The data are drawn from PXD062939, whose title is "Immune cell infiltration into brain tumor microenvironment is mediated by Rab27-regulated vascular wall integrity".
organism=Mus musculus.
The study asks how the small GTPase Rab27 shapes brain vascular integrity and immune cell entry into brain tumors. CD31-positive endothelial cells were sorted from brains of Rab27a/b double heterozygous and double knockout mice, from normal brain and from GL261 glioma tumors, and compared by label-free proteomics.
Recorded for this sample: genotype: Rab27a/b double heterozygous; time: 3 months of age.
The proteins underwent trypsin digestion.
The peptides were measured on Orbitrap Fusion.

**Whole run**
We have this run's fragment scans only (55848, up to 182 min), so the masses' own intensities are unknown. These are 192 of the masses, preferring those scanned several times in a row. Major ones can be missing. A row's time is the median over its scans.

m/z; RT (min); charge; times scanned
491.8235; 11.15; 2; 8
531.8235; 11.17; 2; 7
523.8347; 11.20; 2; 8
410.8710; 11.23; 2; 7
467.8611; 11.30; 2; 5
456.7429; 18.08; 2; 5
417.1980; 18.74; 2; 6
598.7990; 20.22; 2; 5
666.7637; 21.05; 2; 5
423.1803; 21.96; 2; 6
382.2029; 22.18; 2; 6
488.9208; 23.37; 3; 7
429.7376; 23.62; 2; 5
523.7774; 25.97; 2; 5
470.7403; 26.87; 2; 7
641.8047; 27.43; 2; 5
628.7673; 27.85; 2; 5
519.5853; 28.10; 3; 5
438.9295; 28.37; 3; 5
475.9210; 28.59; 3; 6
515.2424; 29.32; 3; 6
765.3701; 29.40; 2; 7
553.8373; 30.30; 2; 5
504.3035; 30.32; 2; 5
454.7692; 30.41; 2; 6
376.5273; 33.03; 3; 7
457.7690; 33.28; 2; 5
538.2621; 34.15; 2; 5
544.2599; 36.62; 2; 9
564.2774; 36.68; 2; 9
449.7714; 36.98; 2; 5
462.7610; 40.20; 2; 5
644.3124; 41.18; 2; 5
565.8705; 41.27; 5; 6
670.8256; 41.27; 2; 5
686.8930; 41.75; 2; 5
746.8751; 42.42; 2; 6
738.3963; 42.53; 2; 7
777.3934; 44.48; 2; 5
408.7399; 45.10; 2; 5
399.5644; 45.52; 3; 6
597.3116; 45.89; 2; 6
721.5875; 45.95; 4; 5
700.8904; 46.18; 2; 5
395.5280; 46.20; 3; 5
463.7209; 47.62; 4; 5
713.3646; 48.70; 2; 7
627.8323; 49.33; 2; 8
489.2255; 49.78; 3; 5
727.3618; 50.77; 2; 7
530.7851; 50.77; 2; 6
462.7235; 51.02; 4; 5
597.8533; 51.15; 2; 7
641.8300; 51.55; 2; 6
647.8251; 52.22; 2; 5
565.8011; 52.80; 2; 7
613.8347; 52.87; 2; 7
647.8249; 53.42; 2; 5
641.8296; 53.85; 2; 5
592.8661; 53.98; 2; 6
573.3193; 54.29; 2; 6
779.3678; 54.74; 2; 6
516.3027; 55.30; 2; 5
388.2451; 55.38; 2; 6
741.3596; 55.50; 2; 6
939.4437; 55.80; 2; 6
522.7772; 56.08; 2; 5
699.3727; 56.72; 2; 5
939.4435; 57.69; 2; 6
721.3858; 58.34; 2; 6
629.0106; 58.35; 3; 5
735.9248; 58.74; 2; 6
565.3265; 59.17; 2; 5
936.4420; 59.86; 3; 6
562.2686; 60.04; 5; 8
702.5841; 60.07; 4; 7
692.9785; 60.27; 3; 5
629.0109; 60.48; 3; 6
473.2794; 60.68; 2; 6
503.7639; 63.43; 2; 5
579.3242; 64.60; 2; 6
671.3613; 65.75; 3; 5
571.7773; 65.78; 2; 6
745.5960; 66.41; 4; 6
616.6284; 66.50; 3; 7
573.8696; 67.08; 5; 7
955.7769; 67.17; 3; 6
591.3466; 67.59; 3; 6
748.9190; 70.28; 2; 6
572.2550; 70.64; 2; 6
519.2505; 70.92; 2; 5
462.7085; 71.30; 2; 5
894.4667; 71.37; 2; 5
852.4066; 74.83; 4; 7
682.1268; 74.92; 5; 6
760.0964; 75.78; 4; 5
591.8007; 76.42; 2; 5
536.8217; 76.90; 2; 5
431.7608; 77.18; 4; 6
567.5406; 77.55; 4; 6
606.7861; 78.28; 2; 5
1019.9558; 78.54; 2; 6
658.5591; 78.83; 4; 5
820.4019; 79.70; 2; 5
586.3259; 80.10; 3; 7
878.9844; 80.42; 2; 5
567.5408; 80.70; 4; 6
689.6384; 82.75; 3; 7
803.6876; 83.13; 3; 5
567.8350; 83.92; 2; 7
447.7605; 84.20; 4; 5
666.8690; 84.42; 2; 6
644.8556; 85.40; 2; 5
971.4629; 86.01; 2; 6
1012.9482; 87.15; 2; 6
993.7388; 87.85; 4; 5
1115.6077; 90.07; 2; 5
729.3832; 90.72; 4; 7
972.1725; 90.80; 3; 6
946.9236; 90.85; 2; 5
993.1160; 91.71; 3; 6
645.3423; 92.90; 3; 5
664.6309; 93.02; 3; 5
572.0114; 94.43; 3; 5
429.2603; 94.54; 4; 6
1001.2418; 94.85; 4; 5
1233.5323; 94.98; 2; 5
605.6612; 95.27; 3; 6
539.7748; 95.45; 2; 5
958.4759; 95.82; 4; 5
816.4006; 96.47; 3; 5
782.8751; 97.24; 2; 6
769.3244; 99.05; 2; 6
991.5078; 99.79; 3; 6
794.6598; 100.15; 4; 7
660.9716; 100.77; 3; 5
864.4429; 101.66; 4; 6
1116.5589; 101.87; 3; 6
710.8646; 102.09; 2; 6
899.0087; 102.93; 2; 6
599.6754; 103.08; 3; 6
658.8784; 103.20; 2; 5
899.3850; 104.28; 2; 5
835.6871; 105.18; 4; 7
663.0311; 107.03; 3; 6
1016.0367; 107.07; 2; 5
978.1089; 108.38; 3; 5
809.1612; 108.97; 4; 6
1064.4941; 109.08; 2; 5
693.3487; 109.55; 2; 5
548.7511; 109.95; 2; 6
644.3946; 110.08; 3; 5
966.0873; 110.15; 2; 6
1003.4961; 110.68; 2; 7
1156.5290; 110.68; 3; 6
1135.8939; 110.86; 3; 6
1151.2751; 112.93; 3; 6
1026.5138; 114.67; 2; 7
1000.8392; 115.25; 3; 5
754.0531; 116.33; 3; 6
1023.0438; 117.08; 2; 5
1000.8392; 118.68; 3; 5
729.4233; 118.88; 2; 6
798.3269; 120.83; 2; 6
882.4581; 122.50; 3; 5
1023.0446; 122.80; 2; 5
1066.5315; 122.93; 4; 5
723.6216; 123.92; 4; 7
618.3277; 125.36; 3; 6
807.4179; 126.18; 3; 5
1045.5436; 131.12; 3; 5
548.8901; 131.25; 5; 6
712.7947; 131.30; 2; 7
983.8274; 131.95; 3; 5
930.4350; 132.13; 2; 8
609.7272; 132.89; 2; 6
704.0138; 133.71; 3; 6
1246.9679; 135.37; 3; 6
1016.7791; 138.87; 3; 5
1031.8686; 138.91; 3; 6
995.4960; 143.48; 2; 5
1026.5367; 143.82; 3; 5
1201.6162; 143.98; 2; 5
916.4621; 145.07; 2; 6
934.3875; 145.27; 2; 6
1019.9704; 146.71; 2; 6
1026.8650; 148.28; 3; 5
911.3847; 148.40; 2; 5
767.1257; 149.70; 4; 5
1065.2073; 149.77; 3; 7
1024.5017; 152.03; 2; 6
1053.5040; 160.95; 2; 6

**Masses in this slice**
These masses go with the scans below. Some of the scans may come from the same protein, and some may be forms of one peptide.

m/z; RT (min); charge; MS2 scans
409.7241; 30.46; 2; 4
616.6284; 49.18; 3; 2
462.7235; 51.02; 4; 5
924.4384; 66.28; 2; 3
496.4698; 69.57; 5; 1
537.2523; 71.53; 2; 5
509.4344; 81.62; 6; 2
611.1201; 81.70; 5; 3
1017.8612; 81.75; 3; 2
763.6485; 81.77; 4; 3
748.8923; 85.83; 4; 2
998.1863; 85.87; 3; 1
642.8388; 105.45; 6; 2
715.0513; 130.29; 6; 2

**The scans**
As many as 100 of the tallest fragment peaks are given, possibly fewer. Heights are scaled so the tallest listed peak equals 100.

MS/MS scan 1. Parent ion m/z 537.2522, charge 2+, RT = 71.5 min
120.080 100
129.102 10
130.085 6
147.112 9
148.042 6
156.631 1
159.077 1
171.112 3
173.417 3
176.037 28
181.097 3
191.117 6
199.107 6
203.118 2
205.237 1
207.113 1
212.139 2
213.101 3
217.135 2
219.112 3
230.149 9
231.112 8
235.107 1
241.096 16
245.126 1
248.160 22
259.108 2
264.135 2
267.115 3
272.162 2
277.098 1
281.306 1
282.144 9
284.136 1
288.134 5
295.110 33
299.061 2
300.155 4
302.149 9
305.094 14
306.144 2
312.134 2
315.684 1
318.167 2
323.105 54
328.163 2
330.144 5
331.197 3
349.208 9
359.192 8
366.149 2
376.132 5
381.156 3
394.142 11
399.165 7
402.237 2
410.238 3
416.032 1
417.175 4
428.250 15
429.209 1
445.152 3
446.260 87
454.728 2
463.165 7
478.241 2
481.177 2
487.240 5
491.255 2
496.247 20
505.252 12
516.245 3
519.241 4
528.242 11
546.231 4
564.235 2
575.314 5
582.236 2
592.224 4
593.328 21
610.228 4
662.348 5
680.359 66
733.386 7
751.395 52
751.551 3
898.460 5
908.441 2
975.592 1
Identified fragments:
120.080  Imm-F
446.260  y4
680.359  y6
323.105  b2
751.395  y7
295.110  a2
176.037  b1
248.160  y2
593.328  y5
428.250  y4-H2O
305.094  b2-H2O
505.252  p-CH4SO++
394.142  b3
528.242  p-H2O++
129.102  y1-H2O
230.149  y2-H2O
282.144  int(PTT-H2O)
147.112  y1
349.208  y3
733.386  y7-H2O
463.165  b4-H2O
199.107  int(PT)
130.085  y1-NH3
148.042  a1
191.117  int(FA-CO)
898.460  y8
376.132  b3-H2O
575.314  y5-H2O
288.134  int(FAS-H2O)
662.348  y6-H2O
330.144  b3-CH4SO
417.175  b4-CH4SO
300.155  int(PTT)
610.228  b5-H2O
331.197  y3-H2O
181.097  int(PT-H2O)
219.112  int(FA)
171.112  int(PT-CO)
366.149  a3
306.144  int(FAS)
259.108  b2-CH4SO
217.135  int(FP-CO)
481.177  b4
159.077  int(AS)
235.107  int(SF)
245.126  int(FP)
207.113  int(SF-CO)
Ranked matches:
- (+27.99)-M(+15.99)FASFPTTK (prob. 90%)
Source protein: Hemoglobin subunit alpha (Hba, P01942) (or a close relative)

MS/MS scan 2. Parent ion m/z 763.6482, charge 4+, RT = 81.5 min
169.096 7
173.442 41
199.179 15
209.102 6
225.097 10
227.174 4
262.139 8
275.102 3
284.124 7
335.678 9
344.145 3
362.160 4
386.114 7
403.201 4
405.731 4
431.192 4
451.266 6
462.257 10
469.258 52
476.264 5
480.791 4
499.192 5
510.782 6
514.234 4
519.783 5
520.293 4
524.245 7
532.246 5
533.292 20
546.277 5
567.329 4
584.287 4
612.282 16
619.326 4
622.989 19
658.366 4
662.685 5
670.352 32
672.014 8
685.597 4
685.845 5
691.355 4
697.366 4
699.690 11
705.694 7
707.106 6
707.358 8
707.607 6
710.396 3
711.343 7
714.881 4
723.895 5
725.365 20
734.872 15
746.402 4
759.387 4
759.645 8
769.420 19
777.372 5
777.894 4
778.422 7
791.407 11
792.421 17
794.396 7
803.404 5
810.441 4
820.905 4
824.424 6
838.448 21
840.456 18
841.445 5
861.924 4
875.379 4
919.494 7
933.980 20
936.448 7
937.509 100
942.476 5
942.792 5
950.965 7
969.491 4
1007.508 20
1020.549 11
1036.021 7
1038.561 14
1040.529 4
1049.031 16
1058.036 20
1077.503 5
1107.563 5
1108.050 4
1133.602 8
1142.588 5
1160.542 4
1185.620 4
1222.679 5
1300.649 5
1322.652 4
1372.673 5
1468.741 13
Identified fragments:
937.509  b8
469.258  b8++
670.352  y6
838.448  b7
1058.036  b19++
533.292  y5
1007.508  b18++
725.365  b6
933.980  b17++
769.420  y7
622.989  b17+++
840.456  y8
792.421  b14++
612.282  b5
1049.031  b19-H2O++
734.872  y14++
199.179  a2
1038.561  b9
1468.741  y14
1020.549  b9-H2O
462.257  y4
225.097  int(SH)
335.678  y6++
672.014  b18+++
262.139  y2
707.358  b6-H2O
794.396  y15-H2O++
284.124  int(PAD)
169.096  int(PA)
386.114  int(SHC[+58.0055])
950.965  y18++
919.494  b8-H2O
705.694  b19+++
707.106  y26++++
451.266  b4
510.782  b9-H2O++
209.102  int(HA)
1222.679  b11
803.404  y15++
1107.563  y21++
499.192  int(LSHC[+58.0055])
476.264  int(PAVHA)
942.476  y26+++
519.783  b9++
1300.649  y12
723.895  b13++
1185.620  y11
697.366  a6
759.387  p-NH3++++
227.174  b2
584.287  a5
714.881  b13-H2O++
567.329  b10-H2O++
431.192  int(PADF)
Ranked matches:
- LLSHC[+58.0055]LLVTLASHHPADFTPAVHASLDK (prob. 90%)
Source protein: Hemoglobin subunit alpha (Hba, P01942) (or a close relative)

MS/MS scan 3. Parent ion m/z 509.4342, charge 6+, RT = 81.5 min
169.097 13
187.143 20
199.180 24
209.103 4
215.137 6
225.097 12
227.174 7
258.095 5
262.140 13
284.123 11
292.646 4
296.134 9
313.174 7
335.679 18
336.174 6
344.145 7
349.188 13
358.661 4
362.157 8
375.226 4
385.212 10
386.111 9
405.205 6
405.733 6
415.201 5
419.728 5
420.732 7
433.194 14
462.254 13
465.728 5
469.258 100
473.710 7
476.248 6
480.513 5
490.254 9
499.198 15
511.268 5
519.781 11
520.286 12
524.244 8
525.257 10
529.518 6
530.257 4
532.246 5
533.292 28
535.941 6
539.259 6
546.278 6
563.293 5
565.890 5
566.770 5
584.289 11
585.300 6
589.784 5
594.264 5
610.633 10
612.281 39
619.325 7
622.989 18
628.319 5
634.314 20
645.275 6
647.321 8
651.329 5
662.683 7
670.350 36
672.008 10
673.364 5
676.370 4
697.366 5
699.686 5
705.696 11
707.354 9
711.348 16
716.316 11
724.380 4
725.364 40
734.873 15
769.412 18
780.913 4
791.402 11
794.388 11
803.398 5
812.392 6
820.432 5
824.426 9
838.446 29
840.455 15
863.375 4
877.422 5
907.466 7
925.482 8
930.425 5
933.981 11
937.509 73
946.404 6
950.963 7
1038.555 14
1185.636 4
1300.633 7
Same neutral mass as scan 2, at another charge and at about the same time. The peaks in common include scan 2's y6++, y7, y8, y11, y12, y14++, y15++ and y18++.
Identified fragments:
469.258  b8++
937.509  b8
725.364  b6
612.281  b5
670.350  y6
838.446  b7
533.292  y5
199.180  a2
634.314  y18+++
187.143  int(TL-CO)
769.412  y7
335.679  y6++
622.989  b17+++
840.455  y8
499.198  int(LSHC[+58.0055])
734.873  y14++
1038.555  b9
433.194  int(ASHH)
262.140  y2
169.097  int(PA)
462.254  y4
520.286  b9++ M+1
225.097  int(SH)
794.388  y15-H2O++
933.981  b17++
705.696  b19+++
284.123  int(PAD)
519.781  b9++
672.008  b18+++
610.633  y17+++
385.212  y7++
490.254  y14+++
296.134  int(ASH)
707.354  b6-H2O
386.111  int(SHC[+58.0055])
362.157  int(SHH)
950.963  y18++
1300.633  y12
420.732  y8++
313.174  y9+++
344.145  int(SHH-H2O)
227.174  b2
215.137  int(TL)
535.941  y15+++
419.728  b7++
697.366  a6
594.264  b5-H2O
803.398  y15++
820.432  b7-H2O
511.268  y10-NH3++
563.293  int(PAVHAS)
1185.636  y11
375.226  y3
209.103  int(HA)
Ranked matches:
- LLSHC[+58.0055]LLVTLASHHPADFTPAVHASLDK (prob. 90%)
Source protein: Hemoglobin subunit alpha (Hba, P01942) (or a close relative)

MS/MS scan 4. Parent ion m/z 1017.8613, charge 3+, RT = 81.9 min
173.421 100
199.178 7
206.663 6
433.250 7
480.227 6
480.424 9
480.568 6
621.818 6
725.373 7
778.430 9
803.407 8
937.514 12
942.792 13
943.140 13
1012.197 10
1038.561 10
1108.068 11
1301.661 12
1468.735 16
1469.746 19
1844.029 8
Same neutral mass as scan 3, in a different charge state and at about the same time. Recurring here: that scan's b6, b8, b9 and y15++.
Identified fragments:
1469.746  y27++
1468.735  y14
937.514  b8
1038.561  b9
1012.197  p-NH3+++
803.407  y15++
725.373  b6
199.178  a2
433.250  b4-H2O
Ranked matches:
- LLSHC[+58.0055]LLVTLASHHPADFTPAVHASLDK (prob. 60%)
Source protein: Hemoglobin subunit alpha (Hba, P01942) (or a close relative), if the peptide is right

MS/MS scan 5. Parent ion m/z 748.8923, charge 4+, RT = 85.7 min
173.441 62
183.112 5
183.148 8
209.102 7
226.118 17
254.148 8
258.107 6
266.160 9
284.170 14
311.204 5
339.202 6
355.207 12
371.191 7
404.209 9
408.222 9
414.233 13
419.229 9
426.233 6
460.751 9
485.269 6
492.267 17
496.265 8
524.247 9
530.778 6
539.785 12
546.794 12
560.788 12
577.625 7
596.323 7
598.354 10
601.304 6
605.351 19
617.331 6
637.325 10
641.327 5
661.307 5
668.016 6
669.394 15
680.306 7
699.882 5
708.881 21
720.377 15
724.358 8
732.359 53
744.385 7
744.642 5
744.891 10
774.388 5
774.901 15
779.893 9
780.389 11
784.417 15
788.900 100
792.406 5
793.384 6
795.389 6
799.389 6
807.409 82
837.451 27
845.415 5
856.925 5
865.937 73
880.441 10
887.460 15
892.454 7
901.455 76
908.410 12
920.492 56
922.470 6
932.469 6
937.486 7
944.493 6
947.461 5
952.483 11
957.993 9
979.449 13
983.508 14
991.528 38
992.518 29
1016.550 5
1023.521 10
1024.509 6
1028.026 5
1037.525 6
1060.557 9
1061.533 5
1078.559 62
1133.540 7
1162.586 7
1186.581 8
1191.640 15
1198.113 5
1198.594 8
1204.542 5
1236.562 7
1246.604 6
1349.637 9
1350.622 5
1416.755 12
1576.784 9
Identified fragments:
788.900  b16++
807.409  y7
901.455  b19++
865.937  b18++
1078.559  y10
920.492  y8
732.359  b15++
991.528  y9
992.518  b21-H2O++
837.451  b9-H2O
708.881  y14++
605.351  y5
226.118  int(PGA)
492.267  y4
669.394  b7
784.417  b8
1191.640  y11
720.377  y6
284.170  y2
983.508  b11
414.233  b4
355.207  y3
560.788  b12++
539.785  y10++
1416.755  y14
780.389  b16-NH3++
744.891  p-NH3++++ M+1
880.441  y17++
598.354  b6
779.893  b16-H2O++
1060.557  y10-H2O
404.209  y7++
419.229  b9-H2O++
957.993  b20++
1576.784  b16
460.751  y8++
266.160  y2-H2O
496.265  y9++
892.454  b19-H2O++
577.625  b18+++
744.385  p-H2O++++
209.102  int(HA)
371.191  int(ADAL)
596.323  y11++
1162.586  y23++
617.331  b13++
601.304  b19+++
668.016  b21+++
339.202  int(LPGA)
530.778  y10-H2O++
426.233  int(PGALS)
922.470  y28+++
485.269  b5
258.107  int(ADA)
856.925  b18-H2O++
699.882  y14-H2O++
744.642  p-NH3++++
1028.026  b22-H2O++
1198.113  y24++
1061.533  y10-NH3
Ranked matches:
- KVADALAS(+27.99)AAGHLDDLPGALSALSDLHAHK (prob. 90%)
Source protein: Hemoglobin subunit alpha (Hba, P01942) (or a close relative)

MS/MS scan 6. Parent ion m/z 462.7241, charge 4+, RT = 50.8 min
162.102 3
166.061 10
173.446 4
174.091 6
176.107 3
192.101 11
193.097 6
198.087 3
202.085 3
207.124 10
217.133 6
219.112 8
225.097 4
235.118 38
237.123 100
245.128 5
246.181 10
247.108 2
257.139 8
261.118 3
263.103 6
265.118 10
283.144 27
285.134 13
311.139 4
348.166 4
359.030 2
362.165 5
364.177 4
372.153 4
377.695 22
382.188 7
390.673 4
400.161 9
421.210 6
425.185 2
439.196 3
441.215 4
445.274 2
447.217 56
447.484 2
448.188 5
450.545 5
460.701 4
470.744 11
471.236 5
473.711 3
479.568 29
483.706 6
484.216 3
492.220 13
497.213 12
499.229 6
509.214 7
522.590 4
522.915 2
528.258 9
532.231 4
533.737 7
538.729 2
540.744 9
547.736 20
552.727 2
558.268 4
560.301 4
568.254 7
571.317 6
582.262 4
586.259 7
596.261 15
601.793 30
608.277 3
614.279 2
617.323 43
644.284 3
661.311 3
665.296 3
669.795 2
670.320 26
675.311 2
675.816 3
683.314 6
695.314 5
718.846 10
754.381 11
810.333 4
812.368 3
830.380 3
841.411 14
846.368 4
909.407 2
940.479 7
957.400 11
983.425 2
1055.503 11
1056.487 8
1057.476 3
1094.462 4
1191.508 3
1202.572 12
Identified fragments:
237.123  a2
447.217  y12+++
617.323  y6
235.118  int(PH)
601.793  y11++
479.568  y13+++
283.144  int(YF-CO)
670.320  y12++
377.695  y7++
841.411  y8
492.220  b13+++
285.134  int(HF)
497.213  int(PHFD)
1202.572  y11
1055.503  y10
470.744  y9++
754.381  y7
718.846  y13++
265.118  b2
246.181  y2
207.124  int(PH-CO)
528.258  y10++
400.161  int(HFD)
257.139  int(HF-CO)
382.188  int(FPH)
940.479  y9
217.133  int(FP-CO)
421.210  y8++
683.314  int(PHFDVS)
263.103  int(FD)
499.229  int(HFDV)
245.128  int(FP)
311.139  int(YF)
560.301  y5
372.153  int(GS(+27.99)AQ)
225.097  int(SH)
661.311  y12-H2O++
247.108  b2-H2O
445.274  y4
Ranked matches:
- TYFPHFDVSHGS(+27.99)AQVK (prob. 90%)
Source protein: Hemoglobin subunit alpha (Hba, P01942) (or a close relative)

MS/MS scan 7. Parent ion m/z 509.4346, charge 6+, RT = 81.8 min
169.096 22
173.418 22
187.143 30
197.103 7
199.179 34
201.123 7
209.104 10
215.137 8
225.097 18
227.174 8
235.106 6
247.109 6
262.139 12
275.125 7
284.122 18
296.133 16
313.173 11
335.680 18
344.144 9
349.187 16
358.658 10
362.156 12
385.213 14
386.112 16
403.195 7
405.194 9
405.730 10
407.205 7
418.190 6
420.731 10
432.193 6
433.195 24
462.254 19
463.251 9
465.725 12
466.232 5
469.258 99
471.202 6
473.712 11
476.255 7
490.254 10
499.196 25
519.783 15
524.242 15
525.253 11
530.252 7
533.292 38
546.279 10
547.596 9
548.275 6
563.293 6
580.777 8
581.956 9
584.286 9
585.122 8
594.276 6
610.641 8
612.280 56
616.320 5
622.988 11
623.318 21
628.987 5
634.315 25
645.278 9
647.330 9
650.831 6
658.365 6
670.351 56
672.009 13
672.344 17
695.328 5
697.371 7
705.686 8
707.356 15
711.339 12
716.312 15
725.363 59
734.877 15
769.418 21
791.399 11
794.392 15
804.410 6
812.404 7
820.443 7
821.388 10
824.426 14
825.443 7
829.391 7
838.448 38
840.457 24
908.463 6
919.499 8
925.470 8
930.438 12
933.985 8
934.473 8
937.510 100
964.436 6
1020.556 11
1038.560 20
The same neutral mass as scan 2, in a different charge state and at about the same time. The peaks in common include scan 2's y2, y4, y5, y6, y6++, y7, y8 and y14++.
Identified fragments:
937.510  b8
469.258  b8++
725.363  b6
612.280  b5
670.351  y6
838.448  b7
533.292  y5
199.179  a2
187.143  int(TL-CO)
499.196  int(LSHC[+58.0055])
634.315  y18+++
840.457  y8
433.195  int(ASHH)
169.096  int(PA)
769.418  y7
623.318  b17+++ M+1
1038.560  b9
462.254  y4
225.097  int(SH)
335.680  y6++
284.122  int(PAD)
672.344  b18+++ M+1
386.112  int(SHC[+58.0055])
296.133  int(ASH)
707.356  b6-H2O
519.783  b9++
794.392  y15-H2O++
734.877  y14++
385.213  y7++
672.009  b18+++
362.156  int(SHH)
262.139  y2
313.173  y9+++
622.988  b17+++
1020.556  b9-H2O
420.731  y8++
209.104  int(HA)
490.254  y14+++
584.286  a5
344.144  int(SHH-H2O)
215.137  int(TL)
227.174  b2
933.985  b17++
705.686  b19+++
610.641  y17+++
919.499  b8-H2O
697.371  a6
275.125  int(HH)
820.443  b7-H2O
197.103  int(SH-CO)
201.123  int(LS)
594.276  b5-H2O
563.293  int(PAVHAS)
650.831  y12++
Ranked matches:
- LLSHC[+58.0055]LLVTLASHHPADFTPAVHASLDK (prob. 90%)
Source protein: Hemoglobin subunit alpha (Hba, P01942) (or a close relative)

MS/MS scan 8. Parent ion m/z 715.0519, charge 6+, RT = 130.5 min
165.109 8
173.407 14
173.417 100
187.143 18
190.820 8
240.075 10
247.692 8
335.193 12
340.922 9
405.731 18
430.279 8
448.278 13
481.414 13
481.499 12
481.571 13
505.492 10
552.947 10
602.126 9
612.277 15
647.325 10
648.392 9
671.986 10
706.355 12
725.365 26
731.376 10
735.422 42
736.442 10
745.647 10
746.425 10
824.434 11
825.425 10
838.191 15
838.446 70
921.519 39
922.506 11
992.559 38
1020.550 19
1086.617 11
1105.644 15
Identified fragments:
838.446  b7
735.422  y7
921.519  y9
992.559  y10
725.365  b6
1020.550  b9-H2O
1105.644  y11
612.277  b5
448.278  y4
335.193  y3
648.392  y6
Ranked matches:
- LLSHC[+58.0055]LLVTLASHHPADFTPAVHASLDKFLASVSTVLTSK (prob. 45%)
- LLSHC[+58.0055]LLVTLASHHPADFTPAVHASLDKFIASVSTVLTSK (prob. 45%)
The I/L forms fit the peaks equally well.
Source protein: Hemoglobin subunit alpha (Hba, P01942) (or a close relative)

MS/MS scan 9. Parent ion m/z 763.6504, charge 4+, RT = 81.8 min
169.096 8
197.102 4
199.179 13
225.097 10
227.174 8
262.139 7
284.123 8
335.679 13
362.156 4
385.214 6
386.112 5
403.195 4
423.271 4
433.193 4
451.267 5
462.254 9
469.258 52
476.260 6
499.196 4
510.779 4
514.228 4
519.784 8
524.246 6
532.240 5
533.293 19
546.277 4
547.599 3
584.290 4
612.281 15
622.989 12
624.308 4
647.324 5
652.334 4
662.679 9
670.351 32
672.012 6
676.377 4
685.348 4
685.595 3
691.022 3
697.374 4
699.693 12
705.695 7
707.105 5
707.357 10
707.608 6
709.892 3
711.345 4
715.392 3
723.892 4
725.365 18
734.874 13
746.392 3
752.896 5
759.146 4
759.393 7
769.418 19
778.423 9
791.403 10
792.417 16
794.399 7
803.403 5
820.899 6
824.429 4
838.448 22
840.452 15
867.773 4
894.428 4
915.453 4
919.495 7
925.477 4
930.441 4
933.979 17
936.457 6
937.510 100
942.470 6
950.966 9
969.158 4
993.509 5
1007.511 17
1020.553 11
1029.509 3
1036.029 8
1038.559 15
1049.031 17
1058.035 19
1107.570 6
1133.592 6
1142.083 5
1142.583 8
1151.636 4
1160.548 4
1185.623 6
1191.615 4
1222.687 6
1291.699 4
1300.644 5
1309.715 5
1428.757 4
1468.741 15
Same neutral mass as scan 7, in a different charge state and at about the same time. Shared peaks include that scan's y4, y5, y6, y6++, y7, y7++, y8 and y14++.
Identified fragments:
937.510  b8
469.258  b8++
670.351  y6
838.448  b7
1058.035  b19++
533.293  y5
769.418  y7
725.365  b6
933.979  b17++
1049.031  b19-H2O++
1007.511  b18++
792.417  b14++
1038.559  b9
840.452  y8
1468.741  y14
612.281  b5
734.874  y14++
199.179  a2
335.679  y6++
622.989  b17+++
1020.553  b9-H2O
225.097  int(SH)
707.357  b6-H2O
462.254  y4
950.966  y18++
284.123  int(PAD)
227.174  b2
519.784  b9++
1142.583  b21++ M+1
169.096  int(PA)
705.695  b19+++
794.399  y15-H2O++
759.393  p-NH3++++
262.139  y2
385.214  y7++
672.012  b18+++
942.470  y26+++
1185.623  y11
1222.687  b11
476.260  int(PAVHA)
1107.570  y21++
1309.715  b12
803.403  y15++
451.267  b4
386.112  int(SHC[+58.0055])
1300.644  y12
532.240  int(PADFT)
707.105  y26++++
1142.083  b21++
362.156  int(SHH)
867.773  y24+++
685.348  y25++++
1291.699  b12-H2O
1191.615  b22++
423.271  a4
759.146  p-H2O++++
433.193  int(ASHH)
197.102  int(SH-CO)
1428.757  b13-H2O
510.779  b9-H2O++
499.196  int(LSHC[+58.0055])
1151.636  b10
969.158  b27+++
723.892  b13++
652.334  y6-H2O
915.453  y17++
685.595  y25++++ M+1
Ranked matches:
- LLSHC[+58.0055]LLVTLASHHPADFTPAVHASLDK (prob. 90%)
Source protein: Hemoglobin subunit alpha (Hba, P01942) (or a close relative)

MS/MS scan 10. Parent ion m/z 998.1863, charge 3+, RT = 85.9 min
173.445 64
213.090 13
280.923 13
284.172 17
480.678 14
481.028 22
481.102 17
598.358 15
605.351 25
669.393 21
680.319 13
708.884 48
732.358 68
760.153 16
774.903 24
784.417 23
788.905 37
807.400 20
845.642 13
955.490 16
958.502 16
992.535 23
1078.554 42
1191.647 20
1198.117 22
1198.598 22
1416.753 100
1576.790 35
Identified fragments:
1416.753  y14
732.358  b15++
708.884  y14++
1078.554  y10
788.905  b16++
1576.790  b16
605.351  y5
784.417  b8
1198.117  y24++
669.393  b7
807.400  y7
1191.647  y11
284.172  y2
955.490  y29+++
598.358  b6
Ranked matches:
- KVADALAS(+27.99)AAGHLDDLPGALSALSDLHAHK (prob. 40%)
Source protein: Hemoglobin subunit alpha (Hba, P01942) (or a close relative), if the peptide is right

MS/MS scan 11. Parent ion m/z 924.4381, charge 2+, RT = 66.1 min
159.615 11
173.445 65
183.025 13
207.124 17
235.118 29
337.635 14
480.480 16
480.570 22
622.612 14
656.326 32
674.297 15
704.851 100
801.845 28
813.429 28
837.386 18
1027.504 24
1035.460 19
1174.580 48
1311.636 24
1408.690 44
Identified fragments:
704.851  y13++
1174.580  y11
1408.690  y13
656.326  y12++
235.118  int(PH)
813.429  y8
801.845  b14++
1027.504  y10
1311.636  y12
1035.460  b8
207.124  int(PH-CO)
674.297  b5
Ranked matches:
- (+27.99)-TYFPHFDVSHGSAQVK (prob. 40%)
Source protein: Hemoglobin subunit alpha (Hba, P01942) (or a close relative), if the peptide is right

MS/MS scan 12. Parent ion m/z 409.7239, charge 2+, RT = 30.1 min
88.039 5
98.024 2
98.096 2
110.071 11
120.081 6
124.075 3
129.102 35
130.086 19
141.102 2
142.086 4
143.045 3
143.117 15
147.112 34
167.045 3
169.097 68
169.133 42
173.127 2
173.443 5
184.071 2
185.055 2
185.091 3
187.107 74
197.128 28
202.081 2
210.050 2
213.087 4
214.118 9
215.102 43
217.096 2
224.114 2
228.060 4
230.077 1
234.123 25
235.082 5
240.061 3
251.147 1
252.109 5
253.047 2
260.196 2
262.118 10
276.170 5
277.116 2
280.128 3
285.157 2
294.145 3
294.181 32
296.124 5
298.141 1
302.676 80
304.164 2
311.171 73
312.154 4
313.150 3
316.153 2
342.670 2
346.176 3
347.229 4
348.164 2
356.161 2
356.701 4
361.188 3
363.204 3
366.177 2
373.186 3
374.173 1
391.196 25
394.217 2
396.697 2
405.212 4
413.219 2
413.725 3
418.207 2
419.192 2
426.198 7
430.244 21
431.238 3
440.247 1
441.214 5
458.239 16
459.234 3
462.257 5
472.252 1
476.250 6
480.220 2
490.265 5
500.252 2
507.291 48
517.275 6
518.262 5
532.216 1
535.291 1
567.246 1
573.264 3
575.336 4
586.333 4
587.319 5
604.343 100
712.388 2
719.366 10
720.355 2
Identified fragments:
604.343  y5
302.676  y5++
187.107  a2
311.171  int(PVN)
507.291  y4
215.102  b2
169.133  int(PV-CO)
129.102  y1-H2O
147.112  y1
294.181  y2
197.128  int(PV)
391.196  y3-NH3
234.123  int(NF-CO)
130.086  y1-NH3
458.239  int(PVNF)
719.366  y6
262.118  int(NF)
214.118  int(VN)
426.198  int(DPVN)
120.081  Imm-F
88.039  Imm-D
587.319  y5-NH3
490.265  y4-NH3
276.170  y2-H2O
312.154  b3
213.087  int(DP)
185.091  int(DP-CO)
294.145  b3-H2O
361.188  int(VNF)
Ranked matches:
- VDPVNFK (prob. 90%)
Source protein: Hemoglobin subunit alpha (Hba, P01942) (or a close relative)

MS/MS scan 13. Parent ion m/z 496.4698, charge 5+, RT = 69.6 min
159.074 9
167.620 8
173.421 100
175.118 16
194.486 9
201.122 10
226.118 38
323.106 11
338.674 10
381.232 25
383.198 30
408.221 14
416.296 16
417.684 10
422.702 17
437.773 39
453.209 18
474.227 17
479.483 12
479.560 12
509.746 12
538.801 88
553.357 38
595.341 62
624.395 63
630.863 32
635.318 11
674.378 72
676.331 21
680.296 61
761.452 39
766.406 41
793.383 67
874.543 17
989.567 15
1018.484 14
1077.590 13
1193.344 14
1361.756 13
Identified fragments:
538.801  y9++
674.378  y12++
793.383  b8
624.395  y5
595.341  y10++
680.296  b7
437.773  y7++
761.452  y6
553.357  y4
226.118  int(PGA)
630.863  y11++
381.232  y6++
453.209  int(SDLH)
874.543  y7
474.227  b10++
175.118  y1
416.296  y3
989.567  y8
1018.484  b11
509.746  b11++
201.122  int(LS)
Ranked matches:
- AAGHLDDLPGALSALSDLHAHKLR (prob. 99%)
Source protein: Hemoglobin subunit alpha (Hba, P01942) (or a close relative)

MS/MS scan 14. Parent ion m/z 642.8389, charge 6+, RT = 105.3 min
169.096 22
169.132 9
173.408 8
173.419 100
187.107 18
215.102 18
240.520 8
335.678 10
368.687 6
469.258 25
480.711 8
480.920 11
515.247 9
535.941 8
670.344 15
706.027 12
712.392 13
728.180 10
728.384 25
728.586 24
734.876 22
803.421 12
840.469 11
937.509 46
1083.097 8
Identified fragments:
937.509  y9
469.258  y9++
169.096  int(PA)
734.876  y14++
215.102  b2
187.107  a2
670.344  y6
840.469  y8
335.678  y6++
535.941  y15+++
Ranked matches:
- VDPVNFKLLSHC[+58.0055]LLVTLASHHPADFTPAVHASLDK at M+1 (prob. 60%)
Source protein: Hemoglobin subunit alpha (Hba, P01942) (or a close relative), if the peptide is right

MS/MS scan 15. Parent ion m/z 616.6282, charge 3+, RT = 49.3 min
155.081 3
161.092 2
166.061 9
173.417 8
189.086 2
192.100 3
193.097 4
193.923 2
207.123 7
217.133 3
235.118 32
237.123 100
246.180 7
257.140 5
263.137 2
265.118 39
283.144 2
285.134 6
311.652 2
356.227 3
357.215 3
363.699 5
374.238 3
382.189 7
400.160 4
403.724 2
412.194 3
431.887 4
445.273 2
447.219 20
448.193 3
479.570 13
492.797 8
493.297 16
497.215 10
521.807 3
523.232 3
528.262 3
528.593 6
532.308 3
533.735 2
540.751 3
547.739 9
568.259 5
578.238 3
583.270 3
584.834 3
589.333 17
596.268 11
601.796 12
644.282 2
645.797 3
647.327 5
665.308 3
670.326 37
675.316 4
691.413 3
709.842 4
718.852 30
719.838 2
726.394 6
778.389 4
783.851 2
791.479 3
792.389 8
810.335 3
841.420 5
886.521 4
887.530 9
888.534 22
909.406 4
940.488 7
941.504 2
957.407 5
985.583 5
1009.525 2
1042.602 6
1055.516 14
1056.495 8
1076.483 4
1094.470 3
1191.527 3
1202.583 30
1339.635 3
The same neutral mass as scan 6, at another charge. A modification may sit on another residue here, which would move the fragments between the two sites. The peaks in common include that scan's y9, y10, y10++, y11, y11++, y12++, y13++ and y13+++.
Identified fragments:
237.123  a2
265.118  b2
670.326  y12++
235.118  int(PH)
718.852  y13++
1202.583  y11
589.333  y6
1055.516  y10
479.570  y13+++
601.796  y11++
497.215  int(PHFD)
792.389  y14++
207.123  int(PH-CO)
382.189  int(FPH)
246.180  y2
940.488  y9
285.134  int(HF)
528.593  y14+++
726.394  y7
841.420  y8
257.140  int(HF-CO)
363.699  y7++
709.842  y13-H2O++
357.215  y3-NH3
532.308  y5
1339.635  y12
374.238  y3
528.262  y10++
412.194  b3
445.273  y4
Ranked matches:
- TYFPHFDVS(+27.99)HGSAQVK (prob. 90%)
Source protein: Hemoglobin subunit alpha (Hba, P01942) (or a close relative)

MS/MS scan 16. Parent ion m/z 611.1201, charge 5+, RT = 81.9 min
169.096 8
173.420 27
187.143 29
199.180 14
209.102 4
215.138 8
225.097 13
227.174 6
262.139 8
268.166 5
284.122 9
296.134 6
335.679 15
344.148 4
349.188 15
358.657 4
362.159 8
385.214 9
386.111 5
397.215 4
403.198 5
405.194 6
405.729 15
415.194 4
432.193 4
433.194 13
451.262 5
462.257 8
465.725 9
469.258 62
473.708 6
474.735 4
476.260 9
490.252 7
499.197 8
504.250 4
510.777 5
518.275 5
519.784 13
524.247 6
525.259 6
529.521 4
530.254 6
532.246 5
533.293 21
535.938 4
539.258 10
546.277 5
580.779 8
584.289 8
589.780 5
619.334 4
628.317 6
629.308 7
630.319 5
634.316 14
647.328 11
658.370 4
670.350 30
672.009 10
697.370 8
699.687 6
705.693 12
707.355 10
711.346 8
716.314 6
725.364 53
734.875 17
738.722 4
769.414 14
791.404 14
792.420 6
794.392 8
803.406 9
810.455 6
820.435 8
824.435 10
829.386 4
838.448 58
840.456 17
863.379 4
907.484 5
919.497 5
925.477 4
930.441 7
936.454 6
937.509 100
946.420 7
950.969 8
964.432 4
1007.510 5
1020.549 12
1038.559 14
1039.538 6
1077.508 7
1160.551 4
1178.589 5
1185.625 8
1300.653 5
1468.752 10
The same neutral mass as scan 7, at another charge and at about the same time. The peaks in common include scan 7's y6, y6++, y7, y7++, y8, y14++, y14+++ and y18+++.
Identified fragments:
937.509  b8
469.258  b8++
838.448  b7
725.364  b6
670.350  y6
187.143  int(TL-CO)
533.293  y5
734.875  y14++
840.456  y8
335.679  y6++
199.180  a2
1038.559  b9
634.316  y18+++
769.414  y7
433.194  int(ASHH)
225.097  int(SH)
519.784  b9++
705.693  b19+++
1020.549  b9-H2O
672.009  b18+++
1468.752  y14
707.355  b6-H2O
803.406  y15++
284.122  int(PAD)
385.214  y7++
476.260  int(PAVHA)
462.257  y4
169.096  int(PA)
499.197  int(LSHC[+58.0055])
697.370  a6
215.138  int(TL)
794.392  y15-H2O++
262.139  y2
1185.625  y11
362.159  int(SHH)
950.969  y18++
820.435  b7-H2O
490.252  y14+++
810.455  a7
227.174  b2
296.134  int(ASH)
792.420  b14++
1300.653  y12
919.497  b8-H2O
386.111  int(SHC[+58.0055])
510.777  b9-H2O++
451.262  b4
1007.510  b18++
268.166  int(PAV)
535.938  y15+++
209.102  int(HA)
344.148  int(SHH-H2O)
738.722  y21+++
Ranked matches:
- LLSHC[+58.0055]LLVTLASHHPADFTPAVHASLDK (prob. 90%)
Source protein: Hemoglobin subunit alpha (Hba, P01942) (or a close relative)

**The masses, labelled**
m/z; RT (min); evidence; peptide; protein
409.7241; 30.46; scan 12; VDPVNFK; Hba (or a close relative)
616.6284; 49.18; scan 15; TYFPHFDVS(+27.99)HGSAQVK; Hba (or a close relative)
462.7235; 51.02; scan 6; TYFPHFDVSHGS(+27.99)AQVK; Hba (or a close relative)
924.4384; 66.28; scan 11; (+27.99)-TYFPHFDVSHGSAQVK (only a guess); Hba (or a close relative), if the peptide is right
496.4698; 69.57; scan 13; AAGHLDDLPGALSALSDLHAHKLR; Hba (or a close relative)
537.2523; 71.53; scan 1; (+27.99)-M(+15.99)FASFPTTK; Hba (or a close relative)
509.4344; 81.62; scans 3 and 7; LLSHC[+58.0055]LLVTLASHHPADFTPAVHASLDK; Hba (or a close relative)
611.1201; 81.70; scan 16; LLSHC[+58.0055]LLVTLASHHPADFTPAVHASLDK; Hba (or a close relative)
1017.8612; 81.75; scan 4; LLSHC[+58.0055]LLVTLASHHPADFTPAVHASLDK (uncertain); Hba (or a close relative), if the peptide is right
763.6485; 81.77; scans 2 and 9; LLSHC[+58.0055]LLVTLASHHPADFTPAVHASLDK; Hba (or a close relative)
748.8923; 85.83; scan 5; KVADALAS(+27.99)AAGHLDDLPGALSALSDLHAHK; Hba (or a close relative)
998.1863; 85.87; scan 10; KVADALAS(+27.99)AAGHLDDLPGALSALSDLHAHK (only a guess); Hba (or a close relative), if the peptide is right
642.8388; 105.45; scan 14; VDPVNFKLLSHC[+58.0055]LLVTLASHHPADFTPAVHASLDK at M+1 (uncertain); Hba (or a close relative), if the peptide is right
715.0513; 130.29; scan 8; LLSHC[+58.0055]LLVTLASHHPADFTPAVHASLDKFLASVSTVLTSK (I or L uncertain); Hba (or a close relative)

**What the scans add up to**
- Scans 1, 2, 3, 5, 6, 7, 8, 9, 12, 13, 15 and 16: 7 peptides of Hemoglobin subunit alpha (Hba, P01942). These scans cover residues 33-57 and 62-140 of its 142 residues. 1 of the peptides could also come from a close relative. Scans 4, 10, 11 and 14 may belong here too.